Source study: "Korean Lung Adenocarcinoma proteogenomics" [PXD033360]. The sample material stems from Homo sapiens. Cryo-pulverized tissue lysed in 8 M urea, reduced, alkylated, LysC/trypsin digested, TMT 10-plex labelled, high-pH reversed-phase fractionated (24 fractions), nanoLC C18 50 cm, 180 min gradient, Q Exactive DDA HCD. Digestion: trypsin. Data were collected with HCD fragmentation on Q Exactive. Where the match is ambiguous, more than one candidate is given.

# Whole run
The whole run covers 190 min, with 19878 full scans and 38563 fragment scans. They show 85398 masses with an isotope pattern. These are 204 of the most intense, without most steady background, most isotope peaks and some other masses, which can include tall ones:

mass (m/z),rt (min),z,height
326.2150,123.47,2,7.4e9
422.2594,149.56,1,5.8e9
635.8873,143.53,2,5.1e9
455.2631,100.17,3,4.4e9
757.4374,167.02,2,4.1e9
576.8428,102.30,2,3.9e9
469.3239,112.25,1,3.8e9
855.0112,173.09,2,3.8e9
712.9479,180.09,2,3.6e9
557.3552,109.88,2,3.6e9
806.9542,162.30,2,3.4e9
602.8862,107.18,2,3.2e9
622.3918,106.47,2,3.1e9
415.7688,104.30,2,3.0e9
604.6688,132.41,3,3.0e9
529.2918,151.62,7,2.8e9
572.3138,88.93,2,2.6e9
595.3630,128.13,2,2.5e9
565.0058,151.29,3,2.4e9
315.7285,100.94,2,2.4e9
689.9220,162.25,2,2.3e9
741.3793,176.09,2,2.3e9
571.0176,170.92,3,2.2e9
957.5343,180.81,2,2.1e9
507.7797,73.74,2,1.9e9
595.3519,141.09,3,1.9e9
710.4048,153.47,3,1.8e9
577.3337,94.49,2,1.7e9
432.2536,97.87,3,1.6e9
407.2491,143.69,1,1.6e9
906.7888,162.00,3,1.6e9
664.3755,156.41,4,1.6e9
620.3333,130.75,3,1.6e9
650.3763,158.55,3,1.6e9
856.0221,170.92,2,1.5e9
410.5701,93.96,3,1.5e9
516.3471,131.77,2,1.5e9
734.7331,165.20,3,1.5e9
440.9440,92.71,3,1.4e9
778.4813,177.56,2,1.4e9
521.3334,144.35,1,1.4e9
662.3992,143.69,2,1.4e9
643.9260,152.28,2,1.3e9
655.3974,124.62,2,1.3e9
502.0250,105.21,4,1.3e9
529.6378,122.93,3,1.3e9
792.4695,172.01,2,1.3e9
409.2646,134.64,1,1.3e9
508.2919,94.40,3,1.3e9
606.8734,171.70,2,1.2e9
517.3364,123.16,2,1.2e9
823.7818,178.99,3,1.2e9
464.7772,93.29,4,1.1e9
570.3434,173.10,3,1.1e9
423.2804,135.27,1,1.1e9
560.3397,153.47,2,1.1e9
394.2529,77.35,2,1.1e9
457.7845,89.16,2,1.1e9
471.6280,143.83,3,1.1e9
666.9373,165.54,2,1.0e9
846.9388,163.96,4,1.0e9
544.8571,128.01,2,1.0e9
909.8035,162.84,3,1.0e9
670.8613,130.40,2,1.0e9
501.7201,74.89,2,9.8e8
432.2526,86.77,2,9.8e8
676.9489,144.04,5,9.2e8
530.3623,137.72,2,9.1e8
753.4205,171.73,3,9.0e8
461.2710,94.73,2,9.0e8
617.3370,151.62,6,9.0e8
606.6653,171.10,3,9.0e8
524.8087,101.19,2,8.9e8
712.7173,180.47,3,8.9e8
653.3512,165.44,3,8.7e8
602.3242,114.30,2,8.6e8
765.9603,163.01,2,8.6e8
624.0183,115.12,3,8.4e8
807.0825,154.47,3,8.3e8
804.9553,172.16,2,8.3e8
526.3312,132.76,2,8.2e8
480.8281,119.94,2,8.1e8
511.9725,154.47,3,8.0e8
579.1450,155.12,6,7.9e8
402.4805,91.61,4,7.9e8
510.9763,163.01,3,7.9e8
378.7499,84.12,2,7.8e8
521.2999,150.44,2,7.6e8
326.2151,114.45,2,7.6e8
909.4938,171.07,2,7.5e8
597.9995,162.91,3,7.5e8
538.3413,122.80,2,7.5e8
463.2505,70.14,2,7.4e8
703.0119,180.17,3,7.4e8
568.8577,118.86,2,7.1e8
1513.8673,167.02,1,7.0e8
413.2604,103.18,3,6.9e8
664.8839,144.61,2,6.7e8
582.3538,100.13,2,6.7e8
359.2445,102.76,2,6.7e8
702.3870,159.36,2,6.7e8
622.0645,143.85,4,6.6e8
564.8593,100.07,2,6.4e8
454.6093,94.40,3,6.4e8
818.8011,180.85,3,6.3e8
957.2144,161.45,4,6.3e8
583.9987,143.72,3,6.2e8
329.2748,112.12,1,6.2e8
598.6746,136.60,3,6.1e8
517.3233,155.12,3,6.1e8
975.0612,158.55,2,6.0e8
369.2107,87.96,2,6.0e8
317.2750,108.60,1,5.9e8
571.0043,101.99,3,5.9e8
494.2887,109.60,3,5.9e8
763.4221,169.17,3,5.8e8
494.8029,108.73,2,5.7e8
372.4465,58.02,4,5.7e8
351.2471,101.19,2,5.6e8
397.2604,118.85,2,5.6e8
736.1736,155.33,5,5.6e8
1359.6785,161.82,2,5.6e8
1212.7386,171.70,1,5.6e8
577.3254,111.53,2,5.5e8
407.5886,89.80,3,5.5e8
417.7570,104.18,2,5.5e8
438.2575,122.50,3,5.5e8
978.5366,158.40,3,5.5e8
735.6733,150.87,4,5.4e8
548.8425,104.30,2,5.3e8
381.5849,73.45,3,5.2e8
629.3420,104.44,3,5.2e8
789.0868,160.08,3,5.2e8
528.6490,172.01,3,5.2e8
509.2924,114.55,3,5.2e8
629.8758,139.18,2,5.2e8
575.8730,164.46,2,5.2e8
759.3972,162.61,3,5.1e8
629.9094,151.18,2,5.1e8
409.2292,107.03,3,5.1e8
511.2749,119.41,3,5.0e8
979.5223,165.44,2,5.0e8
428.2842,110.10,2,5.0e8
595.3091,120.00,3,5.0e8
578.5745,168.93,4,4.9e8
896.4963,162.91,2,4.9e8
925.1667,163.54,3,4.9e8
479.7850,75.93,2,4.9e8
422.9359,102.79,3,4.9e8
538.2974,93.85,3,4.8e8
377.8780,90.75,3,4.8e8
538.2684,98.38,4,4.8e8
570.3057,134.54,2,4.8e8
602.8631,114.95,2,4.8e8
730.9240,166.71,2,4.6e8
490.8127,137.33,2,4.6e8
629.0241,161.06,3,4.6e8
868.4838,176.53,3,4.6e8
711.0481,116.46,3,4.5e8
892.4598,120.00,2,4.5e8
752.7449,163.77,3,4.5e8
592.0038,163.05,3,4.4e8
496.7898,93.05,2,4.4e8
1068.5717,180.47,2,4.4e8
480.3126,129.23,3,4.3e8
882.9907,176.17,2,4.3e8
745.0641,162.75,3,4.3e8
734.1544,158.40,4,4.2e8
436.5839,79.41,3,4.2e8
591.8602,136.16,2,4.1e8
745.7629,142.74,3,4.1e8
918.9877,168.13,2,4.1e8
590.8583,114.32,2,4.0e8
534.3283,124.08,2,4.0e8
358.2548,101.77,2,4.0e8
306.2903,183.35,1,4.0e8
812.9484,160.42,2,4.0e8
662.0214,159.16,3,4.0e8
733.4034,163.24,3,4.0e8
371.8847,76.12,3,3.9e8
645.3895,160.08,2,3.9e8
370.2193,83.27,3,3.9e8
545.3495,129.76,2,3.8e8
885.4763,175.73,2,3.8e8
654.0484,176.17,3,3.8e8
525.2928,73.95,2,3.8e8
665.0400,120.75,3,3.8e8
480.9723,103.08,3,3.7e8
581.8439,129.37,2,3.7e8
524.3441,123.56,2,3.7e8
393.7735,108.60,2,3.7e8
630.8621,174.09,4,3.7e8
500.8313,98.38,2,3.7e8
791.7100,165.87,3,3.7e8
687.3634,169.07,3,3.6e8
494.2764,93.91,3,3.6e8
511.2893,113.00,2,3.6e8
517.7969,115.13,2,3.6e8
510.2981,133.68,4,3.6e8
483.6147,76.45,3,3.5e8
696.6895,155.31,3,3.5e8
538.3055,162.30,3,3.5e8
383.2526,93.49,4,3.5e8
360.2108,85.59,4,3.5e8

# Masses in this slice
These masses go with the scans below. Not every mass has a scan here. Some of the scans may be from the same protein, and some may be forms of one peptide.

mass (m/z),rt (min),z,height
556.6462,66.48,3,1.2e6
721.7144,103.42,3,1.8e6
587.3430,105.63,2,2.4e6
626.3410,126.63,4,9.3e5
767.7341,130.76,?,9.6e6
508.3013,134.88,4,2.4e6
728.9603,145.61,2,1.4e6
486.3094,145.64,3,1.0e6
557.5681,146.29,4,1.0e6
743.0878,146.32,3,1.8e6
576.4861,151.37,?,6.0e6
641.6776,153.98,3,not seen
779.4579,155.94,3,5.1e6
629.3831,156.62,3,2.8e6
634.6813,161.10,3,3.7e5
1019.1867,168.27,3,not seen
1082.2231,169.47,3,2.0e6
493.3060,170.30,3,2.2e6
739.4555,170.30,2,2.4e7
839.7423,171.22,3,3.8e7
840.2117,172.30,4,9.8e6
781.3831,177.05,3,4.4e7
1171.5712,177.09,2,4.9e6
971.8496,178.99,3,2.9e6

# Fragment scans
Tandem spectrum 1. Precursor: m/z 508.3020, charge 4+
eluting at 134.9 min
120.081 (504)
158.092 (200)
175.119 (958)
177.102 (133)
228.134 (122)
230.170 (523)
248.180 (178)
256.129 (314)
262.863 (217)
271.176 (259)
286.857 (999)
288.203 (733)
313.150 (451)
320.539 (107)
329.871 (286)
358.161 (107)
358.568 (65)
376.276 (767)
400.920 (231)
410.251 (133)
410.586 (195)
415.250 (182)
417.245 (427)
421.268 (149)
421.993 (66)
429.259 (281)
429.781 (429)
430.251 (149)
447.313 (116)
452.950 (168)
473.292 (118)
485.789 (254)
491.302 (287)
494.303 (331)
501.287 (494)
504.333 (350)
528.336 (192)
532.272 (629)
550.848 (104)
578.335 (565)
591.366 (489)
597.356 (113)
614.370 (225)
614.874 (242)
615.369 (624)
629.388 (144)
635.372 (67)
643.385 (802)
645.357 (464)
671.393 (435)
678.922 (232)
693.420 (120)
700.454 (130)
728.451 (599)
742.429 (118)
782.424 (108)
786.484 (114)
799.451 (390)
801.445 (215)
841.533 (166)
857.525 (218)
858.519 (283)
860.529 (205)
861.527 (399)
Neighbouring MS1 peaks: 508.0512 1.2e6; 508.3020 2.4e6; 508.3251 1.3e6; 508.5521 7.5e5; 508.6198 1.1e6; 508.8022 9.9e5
Ranking:
#1 (tmt)-RK(tmt)DEIQGVIDEIR isolated at M+1, 99%
From: DNA mismatch repair protein Msh3 (MSH3, P20585)
Fragment annotation: y(1)-NH3 158.092; y(1) 175.119; tag ion 230.170; y(2)-NH3 271.176; b(3)³⁺ 286.857; y(2) 288.203; b(4)³⁺ 329.871; DEI internal 358.161; b(6)³⁺ 410.251; b(6)³⁺+i 410.586; y(3) 417.245; b(3)-NH3²⁺ 421.268; b(7)³⁺ 429.259; b(3)²⁺ 429.781; K(tmt)D internal 473.292; b(4)-NH3²⁺ 485.789; b(4)²⁺ 494.303; y(4) 532.272; b(5)²⁺ 550.848; b(6)²⁺ 614.874; b(7)²⁺ 643.385; y(5) 645.357; y(7) 801.445; b(3)-NH3 841.533

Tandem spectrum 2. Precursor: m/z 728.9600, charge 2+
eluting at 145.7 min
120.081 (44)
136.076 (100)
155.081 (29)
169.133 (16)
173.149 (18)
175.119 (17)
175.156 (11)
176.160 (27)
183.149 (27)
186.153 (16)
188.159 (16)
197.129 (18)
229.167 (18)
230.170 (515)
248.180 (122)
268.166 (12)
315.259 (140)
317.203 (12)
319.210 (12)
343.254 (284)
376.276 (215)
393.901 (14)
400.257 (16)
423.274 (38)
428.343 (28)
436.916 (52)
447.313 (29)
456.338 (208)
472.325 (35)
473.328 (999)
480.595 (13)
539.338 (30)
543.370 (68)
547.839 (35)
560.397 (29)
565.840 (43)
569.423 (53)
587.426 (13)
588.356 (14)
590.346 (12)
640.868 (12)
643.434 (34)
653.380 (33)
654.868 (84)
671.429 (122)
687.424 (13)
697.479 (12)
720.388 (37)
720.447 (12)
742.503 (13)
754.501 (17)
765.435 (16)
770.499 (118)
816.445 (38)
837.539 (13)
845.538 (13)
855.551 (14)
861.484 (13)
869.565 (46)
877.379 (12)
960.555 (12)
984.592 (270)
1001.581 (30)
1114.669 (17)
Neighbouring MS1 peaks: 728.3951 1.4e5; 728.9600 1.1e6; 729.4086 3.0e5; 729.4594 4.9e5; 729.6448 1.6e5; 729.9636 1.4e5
Ranking:
#1 (tmt)-IISQVVDPK(tmt), 99%
From: Biorientation of chromosomes in cell division protein 1-like 1 (BOD1L1, Q8NFC6) (or a close relative)
Fragment annotation: tag ion 230.170; a(1) 315.259; b(1) 343.254; y(1) 376.276; a(2) 428.343; b(2) 456.338; y(2) 473.328; b(3) 543.370; y(3) 588.356; a(4) 643.434; b(4) 671.429; y(4) 687.424; precursor-NH3²⁺ 720.447; a(5) 742.503; b(5) 770.499; b(6) 869.565; b(7) 984.592; y(7) 1001.581; y(8) 1114.669

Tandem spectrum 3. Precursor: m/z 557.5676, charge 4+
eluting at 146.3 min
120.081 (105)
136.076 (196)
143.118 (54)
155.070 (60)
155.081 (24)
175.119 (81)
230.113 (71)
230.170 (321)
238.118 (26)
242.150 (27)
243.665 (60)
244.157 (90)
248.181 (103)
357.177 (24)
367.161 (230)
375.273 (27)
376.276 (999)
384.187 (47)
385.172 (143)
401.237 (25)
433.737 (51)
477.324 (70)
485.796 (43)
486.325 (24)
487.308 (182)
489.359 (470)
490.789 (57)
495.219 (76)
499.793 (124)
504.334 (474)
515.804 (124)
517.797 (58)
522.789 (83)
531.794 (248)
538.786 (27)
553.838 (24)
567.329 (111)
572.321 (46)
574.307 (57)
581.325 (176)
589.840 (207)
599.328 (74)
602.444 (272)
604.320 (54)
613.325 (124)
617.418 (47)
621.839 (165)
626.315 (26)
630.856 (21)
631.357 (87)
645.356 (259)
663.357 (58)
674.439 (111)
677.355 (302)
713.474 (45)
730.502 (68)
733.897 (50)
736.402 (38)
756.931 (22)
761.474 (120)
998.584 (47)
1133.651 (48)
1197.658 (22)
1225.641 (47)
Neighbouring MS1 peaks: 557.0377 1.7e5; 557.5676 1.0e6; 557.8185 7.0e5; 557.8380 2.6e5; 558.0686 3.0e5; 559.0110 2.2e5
Ranking:
#1 (tmt)-M(ox)RLESLSYQLSGLQK(tmt), 99%
From: Lamin-B2 (LMNB2, Q03252)
Fragment annotation: immonium Y 136.076; tag ion 230.170; QL internal 242.150; y(2)-NH3²⁺ 244.157; y(1) 376.276; y(2)-H2O 486.325; y(2)-NH3 487.308; y(2) 504.334; b(7)-H2O²⁺ 522.789; b(7)²⁺ 531.794; b(8)-H2O²⁺ 604.320; b(8)²⁺ 613.325; y(3) 617.418; y(4) 674.439; b(9)²⁺ 677.355; b(10)²⁺ 733.897; y(5) 761.474; b(7)-CH4SO 998.584; b(8) 1225.641

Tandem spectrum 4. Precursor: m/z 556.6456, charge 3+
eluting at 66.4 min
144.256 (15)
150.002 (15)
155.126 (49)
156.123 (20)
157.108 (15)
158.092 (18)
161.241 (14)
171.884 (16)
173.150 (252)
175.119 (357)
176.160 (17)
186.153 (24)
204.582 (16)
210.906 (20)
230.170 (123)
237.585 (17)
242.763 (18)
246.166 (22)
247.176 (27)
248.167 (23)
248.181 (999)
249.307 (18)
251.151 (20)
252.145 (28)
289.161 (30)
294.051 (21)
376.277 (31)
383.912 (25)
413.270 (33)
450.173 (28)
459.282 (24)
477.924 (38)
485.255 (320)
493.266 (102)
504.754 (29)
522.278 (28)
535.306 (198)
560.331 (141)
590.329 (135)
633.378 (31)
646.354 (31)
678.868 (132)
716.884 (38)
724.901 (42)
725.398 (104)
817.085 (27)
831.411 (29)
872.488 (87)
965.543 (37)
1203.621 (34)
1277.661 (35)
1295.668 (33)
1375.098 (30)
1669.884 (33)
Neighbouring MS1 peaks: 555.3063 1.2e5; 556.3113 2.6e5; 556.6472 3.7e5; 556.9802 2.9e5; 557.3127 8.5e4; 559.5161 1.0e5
Ranking: none found

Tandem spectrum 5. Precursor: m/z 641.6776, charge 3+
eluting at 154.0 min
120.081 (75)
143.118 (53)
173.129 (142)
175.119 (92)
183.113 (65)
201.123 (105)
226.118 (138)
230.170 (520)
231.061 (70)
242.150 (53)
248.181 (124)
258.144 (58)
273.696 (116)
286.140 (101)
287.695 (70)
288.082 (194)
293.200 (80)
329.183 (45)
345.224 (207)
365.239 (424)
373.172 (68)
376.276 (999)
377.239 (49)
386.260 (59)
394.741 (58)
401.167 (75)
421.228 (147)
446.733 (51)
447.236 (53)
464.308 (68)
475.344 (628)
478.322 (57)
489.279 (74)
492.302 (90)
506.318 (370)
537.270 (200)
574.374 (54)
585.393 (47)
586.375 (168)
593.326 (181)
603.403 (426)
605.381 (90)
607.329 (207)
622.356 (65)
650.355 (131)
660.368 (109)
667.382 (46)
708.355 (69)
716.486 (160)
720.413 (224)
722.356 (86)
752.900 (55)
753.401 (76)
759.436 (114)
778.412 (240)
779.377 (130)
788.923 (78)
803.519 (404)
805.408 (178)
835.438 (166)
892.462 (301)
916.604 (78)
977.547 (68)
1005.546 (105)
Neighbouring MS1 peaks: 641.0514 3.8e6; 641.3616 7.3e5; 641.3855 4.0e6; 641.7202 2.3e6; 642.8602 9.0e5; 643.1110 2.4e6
Ranking:
#1 (tmt)-FC(cam)IQPQLPDGC(cam)K(tmt) isolated at M+2, 99%
From: Receptor-type tyrosine-protein phosphatase epsilon (PTPRE, P23469)
Fragment annotation: immonium F 120.081; tag ion 230.170; y(1) 376.276; b(1) 377.239; b(2) 537.270; y(3) 593.326; a(3) 622.356; b(3) 650.355; y(4) 708.355; b(4) 778.412; y(5) 805.408

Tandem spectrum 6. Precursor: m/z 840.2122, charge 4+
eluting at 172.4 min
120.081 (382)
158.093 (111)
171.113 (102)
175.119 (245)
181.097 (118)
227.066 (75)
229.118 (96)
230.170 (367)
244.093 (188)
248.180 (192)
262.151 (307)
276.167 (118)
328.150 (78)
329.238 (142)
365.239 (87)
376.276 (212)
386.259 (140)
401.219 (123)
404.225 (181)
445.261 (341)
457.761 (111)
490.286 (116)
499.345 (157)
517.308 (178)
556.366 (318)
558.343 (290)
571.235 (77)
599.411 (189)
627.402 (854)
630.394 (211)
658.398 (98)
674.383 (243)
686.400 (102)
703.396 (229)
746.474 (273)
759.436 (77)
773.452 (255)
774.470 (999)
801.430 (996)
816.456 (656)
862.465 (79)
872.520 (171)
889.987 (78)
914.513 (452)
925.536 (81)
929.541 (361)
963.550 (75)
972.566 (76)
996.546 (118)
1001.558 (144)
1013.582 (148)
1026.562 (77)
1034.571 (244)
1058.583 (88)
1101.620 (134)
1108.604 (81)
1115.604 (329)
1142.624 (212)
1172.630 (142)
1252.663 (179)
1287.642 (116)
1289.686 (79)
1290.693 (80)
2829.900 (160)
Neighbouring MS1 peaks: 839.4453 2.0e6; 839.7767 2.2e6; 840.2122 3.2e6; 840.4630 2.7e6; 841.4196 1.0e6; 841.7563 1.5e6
Ranking:
#1 (tmt)-SQLQDLVEFPYVNLHNEVVGIIESRAR isolated at M+3, 85%
From: Nuclear pore complex protein Nup160 (NUP160, Q12769)
Fragment annotation: immonium F 120.081; y(1)-NH3 158.093; y(1) 175.119; tag ion 230.170; b(2) 445.261; b(3) 558.343; b(4) 686.400; b(5) 801.430; b(6) 914.513; b(7)-NH3 996.546; b(7) 1013.582; b(8) 1142.624; b(9) 1289.686; b(9)+i 1290.693

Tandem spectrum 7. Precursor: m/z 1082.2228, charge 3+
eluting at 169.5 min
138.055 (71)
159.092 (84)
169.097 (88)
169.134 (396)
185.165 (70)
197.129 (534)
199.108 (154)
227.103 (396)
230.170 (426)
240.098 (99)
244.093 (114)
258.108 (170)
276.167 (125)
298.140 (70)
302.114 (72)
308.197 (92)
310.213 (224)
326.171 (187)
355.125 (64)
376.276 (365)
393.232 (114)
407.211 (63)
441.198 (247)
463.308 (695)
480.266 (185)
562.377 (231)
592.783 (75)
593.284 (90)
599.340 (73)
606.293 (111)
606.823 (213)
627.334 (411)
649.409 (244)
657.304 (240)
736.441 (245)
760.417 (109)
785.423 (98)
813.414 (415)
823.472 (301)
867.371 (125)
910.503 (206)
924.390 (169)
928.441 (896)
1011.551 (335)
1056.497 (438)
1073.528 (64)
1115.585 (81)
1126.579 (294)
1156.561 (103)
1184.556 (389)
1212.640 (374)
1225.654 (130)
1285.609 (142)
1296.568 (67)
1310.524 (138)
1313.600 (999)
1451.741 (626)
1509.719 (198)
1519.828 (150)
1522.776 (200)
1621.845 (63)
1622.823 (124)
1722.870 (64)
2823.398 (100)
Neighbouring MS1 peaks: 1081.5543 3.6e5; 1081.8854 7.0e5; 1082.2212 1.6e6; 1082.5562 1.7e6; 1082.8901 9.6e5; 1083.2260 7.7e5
Ranking:
#1 (tmt)-YSFWDQQEPVIVAPEVDTSSSSVSK(tmt) isolated at M+1, 99%
From: Kinesin-like protein KIF13B (KIF13B, Q9NQT8)
Fragment annotation: immonium W 159.092; AP internal 169.097; PV-CO internal 169.134; PV internal 197.129; EP-CO internal 199.108; EP internal 227.103; tag ion 230.170; QE-H2O internal 240.098; DQ internal 244.093; QE internal 258.108; APE internal 298.140; WD internal 302.114; PVI internal 310.213; EPV internal 326.171; y(1) 376.276; b(1) 393.232; PEVD internal 441.198; y(2) 463.308; b(2) 480.266; y(3) 562.377; a(3) 599.340; b(3) 627.334; y(4) 649.409; y(5) 736.441; a(4) 785.423; b(4) 813.414; y(6) 823.472; y(7) 910.503; b(5) 928.441; y(8) 1011.551; b(6) 1056.497; y(9) 1126.579; a(7) 1156.561; b(7) 1184.556; y(10) 1225.654; a(8) 1285.609; b(8)-NH3 1296.568; b(8) 1313.600; y(12) 1451.741; b(10) 1509.719; y(13) 1522.776; y(14) 1621.845

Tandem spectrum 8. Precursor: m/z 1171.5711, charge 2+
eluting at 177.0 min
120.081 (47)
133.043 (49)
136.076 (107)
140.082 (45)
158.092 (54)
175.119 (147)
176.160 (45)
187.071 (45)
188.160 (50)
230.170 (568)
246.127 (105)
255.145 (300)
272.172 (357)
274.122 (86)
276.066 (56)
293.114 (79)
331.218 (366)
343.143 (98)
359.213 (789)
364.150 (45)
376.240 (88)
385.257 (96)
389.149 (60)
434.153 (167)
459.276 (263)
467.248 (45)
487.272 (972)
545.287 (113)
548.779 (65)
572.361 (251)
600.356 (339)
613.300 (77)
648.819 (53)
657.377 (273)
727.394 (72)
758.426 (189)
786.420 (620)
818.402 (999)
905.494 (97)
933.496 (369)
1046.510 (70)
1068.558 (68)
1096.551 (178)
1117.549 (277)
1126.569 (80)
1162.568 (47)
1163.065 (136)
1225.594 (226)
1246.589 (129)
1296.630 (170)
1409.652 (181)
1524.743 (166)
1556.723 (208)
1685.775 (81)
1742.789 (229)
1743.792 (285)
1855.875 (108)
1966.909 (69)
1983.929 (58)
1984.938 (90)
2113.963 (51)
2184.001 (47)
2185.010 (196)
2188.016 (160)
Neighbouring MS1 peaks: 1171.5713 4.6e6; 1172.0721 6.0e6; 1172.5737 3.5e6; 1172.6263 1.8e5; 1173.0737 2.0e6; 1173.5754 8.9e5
Ranking:
#1 (tmt)-EQLGEFYEALDC(cam)LC(cam)IPR, 99%
From: Alpha-1-acid glycoprotein 2 (ORM2, P19652)
Fragment annotation: immonium F 120.081; immonium C(cam) 133.043; immonium Y 136.076; y(1)-NH3 158.092; y(1) 175.119; GE internal 187.071; tag ion 230.170; C(cam)L-CO internal 246.127; y(2)-NH3 255.145; y(2) 272.172; C(cam)L internal 274.122; DC(cam) internal 276.066; YE internal 293.114; a(1) 331.218; b(1) 359.213; YEA internal 364.150; y(3) 385.257; LDC(cam) internal 389.149; C(cam)LC(cam) internal 434.153; a(2) 459.276; b(2) 487.272; y(4) 545.287; a(3) 572.361; b(3) 600.356; b(4) 657.377; a(5) 758.426; b(5) 786.420; y(6) 818.402; a(6) 905.494; b(6) 933.496; y(8) 1046.510; a(7) 1068.558; b(7) 1096.551; y(9) 1117.549; precursor-H2O²⁺ 1162.568; precursor-NH3²⁺ 1163.065; b(8) 1225.594; y(10) 1246.589; b(9) 1296.630; y(11) 1409.652; b(11) 1524.743; y(12) 1556.723; y(13) 1685.775; y(14) 1742.789; y(14)+i 1743.792; y(15) 1855.875; y(16)-NH3 1966.909; y(16) 1983.929; y(16)+i 1984.938

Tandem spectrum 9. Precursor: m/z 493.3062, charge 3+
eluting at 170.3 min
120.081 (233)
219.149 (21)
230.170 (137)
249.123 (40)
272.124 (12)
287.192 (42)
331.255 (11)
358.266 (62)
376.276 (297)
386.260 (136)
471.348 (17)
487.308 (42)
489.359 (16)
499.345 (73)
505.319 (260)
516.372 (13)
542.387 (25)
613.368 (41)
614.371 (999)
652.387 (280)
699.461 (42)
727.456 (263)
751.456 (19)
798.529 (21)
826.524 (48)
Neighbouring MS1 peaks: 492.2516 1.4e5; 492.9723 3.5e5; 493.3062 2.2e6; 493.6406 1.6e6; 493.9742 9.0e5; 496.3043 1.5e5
Ranking:
#1 (tmt)-GVIDLVFEK(tmt), 99%
From: Eukaryotic translation initiation factor 4 gamma 3 (EIF4G3, O43432)
Fragment annotation: immonium F 120.081; tag ion 230.170; b(1) 287.192; a(2) 358.266; y(1) 376.276; b(2) 386.260; a(3) 471.348; precursor-H2O³⁺ 487.308; b(3) 499.345; y(2) 505.319; b(4) 614.371; y(3) 652.387; a(5) 699.461; b(5) 727.456; y(4) 751.456; a(6) 798.529; b(6) 826.524

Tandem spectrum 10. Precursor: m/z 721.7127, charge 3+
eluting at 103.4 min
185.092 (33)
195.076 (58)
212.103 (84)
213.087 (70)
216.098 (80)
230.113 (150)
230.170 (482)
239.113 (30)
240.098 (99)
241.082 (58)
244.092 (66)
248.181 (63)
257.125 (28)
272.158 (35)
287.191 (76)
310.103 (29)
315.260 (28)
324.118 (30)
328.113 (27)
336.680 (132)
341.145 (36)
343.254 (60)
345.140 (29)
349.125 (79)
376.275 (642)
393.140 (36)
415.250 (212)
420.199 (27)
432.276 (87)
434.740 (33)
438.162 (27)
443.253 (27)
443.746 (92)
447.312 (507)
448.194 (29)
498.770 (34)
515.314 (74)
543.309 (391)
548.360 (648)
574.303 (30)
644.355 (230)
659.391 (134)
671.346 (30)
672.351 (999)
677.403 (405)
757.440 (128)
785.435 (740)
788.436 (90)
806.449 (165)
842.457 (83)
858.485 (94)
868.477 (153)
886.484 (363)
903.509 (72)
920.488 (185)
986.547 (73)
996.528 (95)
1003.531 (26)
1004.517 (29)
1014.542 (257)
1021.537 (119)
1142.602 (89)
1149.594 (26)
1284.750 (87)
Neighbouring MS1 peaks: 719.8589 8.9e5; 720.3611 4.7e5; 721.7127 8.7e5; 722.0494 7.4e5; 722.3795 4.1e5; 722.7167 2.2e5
Ranking:
#1 (tmt)-GQQELTQQTNEETAK(tmt), 99%
From: Cingulin-like protein 1 (CGNL1, Q0VF96)
Fragment annotation: TQ-H2O internal 212.103; TN internal 216.098; TQ internal 230.113; tag ion 230.170; NE internal 244.092; QQ internal 257.125; b(1) 287.191; TNE internal 345.140; y(1) 376.275; b(2) 415.250; y(2) 447.312; a(3) 515.314; b(3) 543.309; y(3) 548.360; a(4) 644.355; y(4)-H2O 659.391; b(4) 672.351; y(4) 677.403; a(5) 757.440; b(5) 785.435; y(5)-H2O 788.436; y(5) 806.449; a(6) 858.485; b(6)-H2O 868.477; b(6) 886.484; y(6) 920.488; a(7) 986.547; b(7)-H2O 996.528; y(7)-H2O 1003.531; y(7)-NH3 1004.517; b(7) 1014.542; y(7) 1021.537; b(8) 1142.602; y(8) 1149.594

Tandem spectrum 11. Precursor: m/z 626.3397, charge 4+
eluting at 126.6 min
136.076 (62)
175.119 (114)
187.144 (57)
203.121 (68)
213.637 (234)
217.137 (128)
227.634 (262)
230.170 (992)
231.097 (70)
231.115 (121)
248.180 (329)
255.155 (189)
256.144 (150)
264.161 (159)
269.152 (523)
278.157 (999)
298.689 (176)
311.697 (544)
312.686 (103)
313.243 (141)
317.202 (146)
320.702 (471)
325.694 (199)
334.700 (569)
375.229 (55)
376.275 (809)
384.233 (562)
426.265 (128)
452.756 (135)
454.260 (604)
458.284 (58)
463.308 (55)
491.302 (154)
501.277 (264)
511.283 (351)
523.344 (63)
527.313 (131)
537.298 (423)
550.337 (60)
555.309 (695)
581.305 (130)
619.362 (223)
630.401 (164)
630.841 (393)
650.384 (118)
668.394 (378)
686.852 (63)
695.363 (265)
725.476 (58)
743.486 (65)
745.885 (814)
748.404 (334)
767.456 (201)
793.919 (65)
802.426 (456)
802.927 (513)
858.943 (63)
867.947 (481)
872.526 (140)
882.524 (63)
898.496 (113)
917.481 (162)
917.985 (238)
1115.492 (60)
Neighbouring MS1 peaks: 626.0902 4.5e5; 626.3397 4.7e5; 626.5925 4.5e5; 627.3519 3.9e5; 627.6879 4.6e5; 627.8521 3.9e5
Ranking:
#1 (tmt)-SHTIVMLTEVQEREQDK(tmt) isolated at M+1, 99%
From: Receptor-type tyrosine-protein phosphatase epsilon (PTPRE, P23469)
Fragment annotation: VM-CO internal 203.121; b(2)²⁺ 227.634; tag ion 230.170; TE internal 231.097; VM internal 231.115; b(3)-H2O²⁺ 269.152; b(3)²⁺ 278.157; b(1) 317.202; b(4)-H2O²⁺ 325.694; b(4)²⁺ 334.700; b(5)-H2O²⁺ 375.229; y(1) 376.275; b(5)²⁺ 384.233; a(2) 426.265; y(5)²⁺ 452.756; b(2) 454.260; y(2) 491.302; a(3) 527.313; b(3)-H2O 537.298; b(3) 555.309; y(7)²⁺ 581.305; y(3) 619.362; y(8)²⁺ 630.841; b(4)-H2O 650.384; b(4) 668.394; y(9)-NH3²⁺ 686.852; y(9)²⁺ 695.363; y(10)²⁺ 745.885; y(4) 748.404; b(5) 767.456; y(11)-NH3²⁺ 793.919; y(11)²⁺ 802.426; y(11)²⁺+i 802.927; y(12)-H2O²⁺ 858.943; y(12)²⁺ 867.947; b(6) 898.496; y(13)²⁺ 917.481; y(13)²⁺+i 917.985

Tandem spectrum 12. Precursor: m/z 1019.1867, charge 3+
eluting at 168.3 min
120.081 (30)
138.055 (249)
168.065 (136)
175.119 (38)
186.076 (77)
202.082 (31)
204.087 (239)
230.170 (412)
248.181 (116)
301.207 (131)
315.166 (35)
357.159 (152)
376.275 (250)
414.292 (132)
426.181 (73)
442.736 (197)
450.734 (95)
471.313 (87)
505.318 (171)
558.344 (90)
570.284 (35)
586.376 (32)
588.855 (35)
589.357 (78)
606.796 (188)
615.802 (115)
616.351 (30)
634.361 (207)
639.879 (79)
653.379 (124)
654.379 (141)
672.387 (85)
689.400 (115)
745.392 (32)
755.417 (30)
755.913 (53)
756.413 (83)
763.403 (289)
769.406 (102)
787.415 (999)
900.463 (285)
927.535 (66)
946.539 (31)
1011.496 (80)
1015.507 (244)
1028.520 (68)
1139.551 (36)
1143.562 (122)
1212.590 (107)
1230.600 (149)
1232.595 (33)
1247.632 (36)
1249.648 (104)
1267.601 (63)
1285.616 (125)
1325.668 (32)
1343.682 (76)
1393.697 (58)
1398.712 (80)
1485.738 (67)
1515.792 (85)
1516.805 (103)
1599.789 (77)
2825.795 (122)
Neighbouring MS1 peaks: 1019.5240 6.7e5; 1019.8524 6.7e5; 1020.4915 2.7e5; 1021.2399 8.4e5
Ranking:
#1 (tmt)-ALGSNDPMQSILNSLEQQHEEEK(tmt), 99%
From: Kinesin-like protein KIF13B (KIF13B, Q9NQT8)
Fragment annotation: SN internal 202.082; tag ion 230.170; b(1) 301.207; LNS internal 315.166; PMQ internal 357.159; y(1) 376.275; b(2) 414.292; y(5)²⁺ 450.734; b(3) 471.313; y(2) 505.318; b(4) 558.344; y(7)-NH3²⁺ 570.284; y(3)-H2O 616.351; y(3) 634.361; b(5)-H2O 654.379; b(5) 672.387; y(4)-H2O 745.392; y(4) 763.403; b(6)-H2O 769.406; b(6) 787.415; y(5) 900.463; y(6)-NH3 1011.496; b(8) 1015.507; y(6) 1028.520; y(7)-NH3 1139.551; b(9) 1143.562; b(10)-H2O 1212.590; b(10) 1230.600; y(8)-H2O 1267.601; y(8) 1285.616; b(11)-H2O 1325.668; b(11) 1343.682; y(9) 1398.712; y(10) 1485.738; y(11) 1599.789

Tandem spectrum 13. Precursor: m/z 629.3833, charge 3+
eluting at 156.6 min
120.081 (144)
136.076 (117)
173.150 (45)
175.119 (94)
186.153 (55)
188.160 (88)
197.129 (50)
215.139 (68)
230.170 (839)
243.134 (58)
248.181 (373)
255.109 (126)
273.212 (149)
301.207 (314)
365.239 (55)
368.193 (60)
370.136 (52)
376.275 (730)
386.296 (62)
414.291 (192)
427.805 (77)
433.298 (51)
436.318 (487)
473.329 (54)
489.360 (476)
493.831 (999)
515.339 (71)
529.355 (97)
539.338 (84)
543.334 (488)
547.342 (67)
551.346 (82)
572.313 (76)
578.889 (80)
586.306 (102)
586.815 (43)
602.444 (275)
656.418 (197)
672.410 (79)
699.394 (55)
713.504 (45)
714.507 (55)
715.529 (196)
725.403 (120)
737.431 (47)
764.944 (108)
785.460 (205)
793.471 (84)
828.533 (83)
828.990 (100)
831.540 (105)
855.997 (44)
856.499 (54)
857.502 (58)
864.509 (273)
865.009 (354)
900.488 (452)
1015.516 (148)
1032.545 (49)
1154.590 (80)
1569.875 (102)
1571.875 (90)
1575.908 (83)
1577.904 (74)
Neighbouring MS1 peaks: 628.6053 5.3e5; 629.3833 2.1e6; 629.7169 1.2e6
Ranking:
#1 (tmt)-ALELEN(deam)DRLLLK(tmt), 99%
From: Lamin-B2 (LMNB2, Q03252)
Fragment annotation: LE-CO internal 215.139; tag ion 230.170; LE internal 243.134; a(1) 273.212; b(1) 301.207; y(1) 376.275; a(2) 386.296; b(2) 414.291; y(5)-NH3²⁺ 427.805; y(5)²⁺ 436.318; y(2) 489.360; y(6)²⁺ 493.831; a(3) 515.339; b(3) 543.334; y(7)²⁺ 551.346; b(8)²⁺ 586.306; y(3) 602.444; b(4) 656.418; y(9)²⁺ 672.410; b(10)²⁺ 699.394; y(4) 715.529; b(5) 785.460; y(11)²⁺ 793.471; b(6) 900.488; b(7) 1015.516; b(8)-NH3 1154.590

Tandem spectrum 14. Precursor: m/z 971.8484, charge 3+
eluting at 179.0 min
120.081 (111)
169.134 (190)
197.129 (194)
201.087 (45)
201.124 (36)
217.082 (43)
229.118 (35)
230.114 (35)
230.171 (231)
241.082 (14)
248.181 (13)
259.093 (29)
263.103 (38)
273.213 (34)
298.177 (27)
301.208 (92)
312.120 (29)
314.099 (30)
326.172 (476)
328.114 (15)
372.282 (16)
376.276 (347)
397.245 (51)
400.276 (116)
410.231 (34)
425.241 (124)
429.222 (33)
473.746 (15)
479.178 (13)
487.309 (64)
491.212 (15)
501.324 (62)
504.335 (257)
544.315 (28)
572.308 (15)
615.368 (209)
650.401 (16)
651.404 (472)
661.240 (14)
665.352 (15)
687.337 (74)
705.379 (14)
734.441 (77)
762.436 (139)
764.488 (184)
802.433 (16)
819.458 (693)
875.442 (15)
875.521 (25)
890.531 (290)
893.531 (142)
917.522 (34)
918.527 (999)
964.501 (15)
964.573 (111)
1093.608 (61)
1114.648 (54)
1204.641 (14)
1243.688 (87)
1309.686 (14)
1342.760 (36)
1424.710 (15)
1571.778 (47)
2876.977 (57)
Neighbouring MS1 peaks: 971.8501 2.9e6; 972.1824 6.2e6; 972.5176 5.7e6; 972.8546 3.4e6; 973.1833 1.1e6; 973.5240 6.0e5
Ranking:
#1 (tmt)-AVTNFGVPVEVFDSEEAEIFQK(tmt), 99%
From: Bromodomain-containing protein 7 (BRD7, Q9NPI1)
Fragment annotation: immonium F 120.081; VP-CO internal 169.134; VP internal 197.129; EA internal 201.087; VT internal 201.124; SE internal 217.082; VE internal 229.118; tag ion 230.171; EE-H2O internal 241.082; EE internal 259.093; FD internal 263.103; a(1) 273.213; b(1) 301.208; PVE internal 326.172; a(2) 372.282; y(1) 376.276; b(2) 400.276; VPVE internal 425.241; FDSE internal 479.178; y(2)-NH3 487.309; EVFD internal 491.212; b(3) 501.324; y(2) 504.335; PVEVF internal 572.308; b(4) 615.368; y(3) 651.404; PVEVFD internal 687.337; a(5) 734.441; b(5) 762.436; y(4) 764.488; b(6)-NH3 802.433; b(6) 819.458; y(5)-H2O 875.521; a(7) 890.531; y(5) 893.531; b(7) 918.527; y(6) 964.573; y(7) 1093.608; b(9) 1114.648; y(8)-H2O 1204.641; b(10) 1243.688; y(9) 1309.686; b(11) 1342.760; y(10) 1424.710; y(11) 1571.778

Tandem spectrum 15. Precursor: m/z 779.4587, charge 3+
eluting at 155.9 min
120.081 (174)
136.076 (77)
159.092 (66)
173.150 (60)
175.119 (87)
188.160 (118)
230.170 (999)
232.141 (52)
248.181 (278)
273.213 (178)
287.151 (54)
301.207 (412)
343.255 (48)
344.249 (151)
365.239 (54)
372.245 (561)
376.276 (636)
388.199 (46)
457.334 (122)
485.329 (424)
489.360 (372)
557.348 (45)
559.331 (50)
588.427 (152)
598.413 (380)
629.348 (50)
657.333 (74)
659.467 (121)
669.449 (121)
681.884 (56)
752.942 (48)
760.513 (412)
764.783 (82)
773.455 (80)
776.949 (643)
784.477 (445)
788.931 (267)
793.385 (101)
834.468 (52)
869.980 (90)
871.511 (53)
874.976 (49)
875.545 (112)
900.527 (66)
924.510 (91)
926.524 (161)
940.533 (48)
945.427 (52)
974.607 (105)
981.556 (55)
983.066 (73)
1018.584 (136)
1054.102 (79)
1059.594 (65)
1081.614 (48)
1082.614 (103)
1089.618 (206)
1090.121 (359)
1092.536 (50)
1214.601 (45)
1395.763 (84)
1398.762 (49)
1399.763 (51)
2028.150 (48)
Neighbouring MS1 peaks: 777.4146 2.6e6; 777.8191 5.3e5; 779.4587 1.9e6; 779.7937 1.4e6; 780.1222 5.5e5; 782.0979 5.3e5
Ranking:
#1 (tmt)-AAIIADSSTFRVDTAVIK(tmt), 99%
From: Eukaryotic translation initiation factor 4 gamma 3 (EIF4G3, O43432)
Fragment annotation: immonium F 120.081; tag ion 230.170; a(1) 273.213; b(1) 301.207; a(2) 344.249; b(2) 372.245; y(1) 376.276; a(3) 457.334; b(3) 485.329; y(2) 489.360; y(8)-NH3²⁺ 557.348; y(3) 588.427; b(4) 598.413; y(4) 659.467; b(5) 669.449; b(11)²⁺ 681.884; y(5) 760.513; precursor-H2O³⁺ 773.455; y(12)²⁺ 776.949; b(6) 784.477; b(13)²⁺ 788.931; y(13)²⁺ 834.468; y(14)²⁺ 869.980; b(7) 871.511; b(15)²⁺ 874.976; y(6) 875.545; b(16)²⁺ 924.510; y(15)²⁺ 926.524; b(8)-H2O 940.533; y(7) 974.607; y(16)²⁺ 983.066; y(17)²⁺ 1018.584; b(9) 1059.594

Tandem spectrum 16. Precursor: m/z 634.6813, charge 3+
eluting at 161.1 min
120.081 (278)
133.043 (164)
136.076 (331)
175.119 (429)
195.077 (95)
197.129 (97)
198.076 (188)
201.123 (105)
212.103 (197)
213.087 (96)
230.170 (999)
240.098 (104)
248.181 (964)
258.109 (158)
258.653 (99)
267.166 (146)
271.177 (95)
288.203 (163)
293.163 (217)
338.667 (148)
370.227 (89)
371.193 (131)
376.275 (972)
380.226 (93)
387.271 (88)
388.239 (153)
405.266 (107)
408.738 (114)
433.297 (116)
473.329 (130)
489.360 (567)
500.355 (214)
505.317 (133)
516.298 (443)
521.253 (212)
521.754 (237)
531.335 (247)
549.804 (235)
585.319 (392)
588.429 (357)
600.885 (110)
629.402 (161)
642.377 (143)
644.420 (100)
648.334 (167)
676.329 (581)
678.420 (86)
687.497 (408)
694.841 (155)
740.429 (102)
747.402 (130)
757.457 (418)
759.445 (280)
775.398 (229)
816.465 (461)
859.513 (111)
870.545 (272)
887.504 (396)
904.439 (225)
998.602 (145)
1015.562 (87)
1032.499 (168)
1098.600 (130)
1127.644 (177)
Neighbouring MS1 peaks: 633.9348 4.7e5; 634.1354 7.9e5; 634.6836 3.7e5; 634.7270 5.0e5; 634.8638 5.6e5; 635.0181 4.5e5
Ranking:
#1 (tmt)-GTQC(cam)VEQIQELVLR, 99%
From: BRCA2 and CDKN1A-interacting protein (BCCIP, Q9P287)
Fragment annotation: immonium C(cam) 133.043; y(1) 175.119; tag ion 230.170; y(2)-NH3 271.177; y(2) 288.203; b(2)-H2O 370.227; EQI internal 371.193; y(3) 387.271; b(2) 388.239; y(4) 500.355; b(3) 516.298; y(5) 629.402; a(4) 648.334; b(4) 676.329; y(6)-NH3 740.429; a(5) 747.402; y(6) 757.457; b(5) 775.398; y(7) 870.545; b(6) 904.439; y(8) 998.602; b(7) 1032.499; y(9) 1127.644

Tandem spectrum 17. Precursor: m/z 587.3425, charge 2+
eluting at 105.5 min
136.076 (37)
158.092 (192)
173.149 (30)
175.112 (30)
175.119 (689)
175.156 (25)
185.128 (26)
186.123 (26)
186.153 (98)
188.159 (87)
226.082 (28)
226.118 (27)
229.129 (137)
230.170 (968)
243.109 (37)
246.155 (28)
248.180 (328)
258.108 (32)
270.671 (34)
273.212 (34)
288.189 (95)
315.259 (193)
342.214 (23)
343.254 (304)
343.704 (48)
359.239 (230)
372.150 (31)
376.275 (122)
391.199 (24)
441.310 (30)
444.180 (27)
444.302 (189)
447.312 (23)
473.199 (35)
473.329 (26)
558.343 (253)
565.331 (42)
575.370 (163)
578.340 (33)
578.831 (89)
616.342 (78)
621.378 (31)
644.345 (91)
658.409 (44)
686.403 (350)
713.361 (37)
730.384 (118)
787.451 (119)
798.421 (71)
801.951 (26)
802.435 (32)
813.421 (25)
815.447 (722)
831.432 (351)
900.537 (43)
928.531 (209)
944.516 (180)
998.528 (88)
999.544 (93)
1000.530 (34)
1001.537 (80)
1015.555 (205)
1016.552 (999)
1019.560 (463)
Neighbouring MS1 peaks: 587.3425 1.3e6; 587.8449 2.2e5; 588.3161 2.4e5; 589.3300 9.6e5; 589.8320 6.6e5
Ranking:
#1 (tmt)-LTNQELAR, 99%
From: EF-hand calcium-binding domain-containing protein 4B (CRACR2A, Q9BSW2)
Fragment annotation: y(1)-NH3 158.092; y(1) 175.119; LA internal 185.128; y(2)-NH3 229.129; tag ion 230.170; NQ internal 243.109; y(2) 246.155; QE internal 258.108; a(1) 315.259; y(3)-NH3 342.214; b(1) 343.254; y(3) 359.239; NQE internal 372.150; b(2) 444.302; TNQE internal 473.199; b(3) 558.343; precursor-H2O²⁺ 578.340; precursor-NH3²⁺ 578.831; y(5) 616.342; a(4) 658.409; b(4) 686.403; y(6)-NH3 713.361; y(6) 730.384; a(5) 787.451; b(5)-NH3 798.421; y(7)-H2O 813.421; b(5) 815.447; y(7) 831.432; a(6) 900.537; b(6) 928.531

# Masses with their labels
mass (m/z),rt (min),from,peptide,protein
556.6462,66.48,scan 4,unassigned,-
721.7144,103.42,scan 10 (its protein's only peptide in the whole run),(tmt)-GQQELTQQTNEETAK(tmt),CGNL1 (rests on one peptide)
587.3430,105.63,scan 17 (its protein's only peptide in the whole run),(tmt)-LTNQELAR,CRACR2A (rests on one peptide)
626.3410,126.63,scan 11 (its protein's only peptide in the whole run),(tmt)-SHTIVMLTEVQEREQDK(tmt) isolated at M+1,PTPRE (rests on one peptide)
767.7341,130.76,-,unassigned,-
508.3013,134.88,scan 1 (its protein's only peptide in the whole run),(tmt)-RK(tmt)DEIQGVIDEIR isolated at M+1,MSH3 (rests on one peptide)
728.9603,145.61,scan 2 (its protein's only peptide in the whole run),(tmt)-IISQVVDPK(tmt),BOD1L1 (or a close relative) (rests on one peptide)
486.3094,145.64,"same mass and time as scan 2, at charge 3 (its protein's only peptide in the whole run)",(tmt)-IISQVVDPK(tmt),BOD1L1 (or a close relative) (rests on one peptide)
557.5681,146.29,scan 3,(tmt)-M(ox)RLESLSYQLSGLQK(tmt),LMNB2
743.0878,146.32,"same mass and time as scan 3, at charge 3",(tmt)-M(ox)RLESLSYQLSGLQK(tmt),LMNB2
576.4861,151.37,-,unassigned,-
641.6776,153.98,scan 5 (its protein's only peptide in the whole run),(tmt)-FC(cam)IQPQLPDGC(cam)K(tmt) isolated at M+2,PTPRE (rests on one peptide)
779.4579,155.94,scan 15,(tmt)-AAIIADSSTFRVDTAVIK(tmt),EIF4G3
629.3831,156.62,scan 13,(tmt)-ALELEN(deam)DRLLLK(tmt),LMNB2
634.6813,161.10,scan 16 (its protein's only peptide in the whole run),(tmt)-GTQC(cam)VEQIQELVLR,BCCIP (rests on one peptide)
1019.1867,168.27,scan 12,(tmt)-ALGSNDPMQSILNSLEQQHEEEK(tmt),KIF13B
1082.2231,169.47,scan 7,(tmt)-YSFWDQQEPVIVAPEVDTSSSSVSK(tmt) isolated at M+1,KIF13B
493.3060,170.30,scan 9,(tmt)-GVIDLVFEK(tmt),EIF4G3
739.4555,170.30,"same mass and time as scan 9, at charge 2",(tmt)-GVIDLVFEK(tmt),EIF4G3
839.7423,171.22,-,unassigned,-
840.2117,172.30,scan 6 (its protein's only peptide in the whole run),(tmt)-SQLQDLVEFPYVNLHNEVVGIIESRAR isolated at M+3,NUP160 (rests on one peptide)
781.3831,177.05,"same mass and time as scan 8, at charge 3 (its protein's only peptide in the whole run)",(tmt)-EQLGEFYEALDC(cam)LC(cam)IPR,ORM2 (rests on one peptide)
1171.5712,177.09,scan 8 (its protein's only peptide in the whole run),(tmt)-EQLGEFYEALDC(cam)LC(cam)IPR,ORM2 (rests on one peptide)
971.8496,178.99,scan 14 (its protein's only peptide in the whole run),(tmt)-AVTNFGVPVEVFDSEEAEIFQK(tmt),BRD7 (rests on one peptide)

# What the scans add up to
- Scans 3 and 13: 2 peptides of Lamin-B2 (LMNB2, Q03252). These scans cover residues 66-77 and 312-326 of its 620 residues.
- Scans 5 and 11: 2 peptides of Receptor-type tyrosine-protein phosphatase epsilon (PTPRE, P23469). These scans cover residues 277-288 and 519-535 of its 700 residues.
- Scans 7 and 12: 2 peptides of Kinesin-like protein KIF13B (KIF13B, Q9NQT8). These scans cover residues 600-622 and 892-916 of its 1826 residues.
- Scans 9 and 15: 2 peptides of Eukaryotic translation initiation factor 4 gamma 3 (EIF4G3, O43432). These scans cover residues 790-798 and 1473-1490 of its 1585 residues.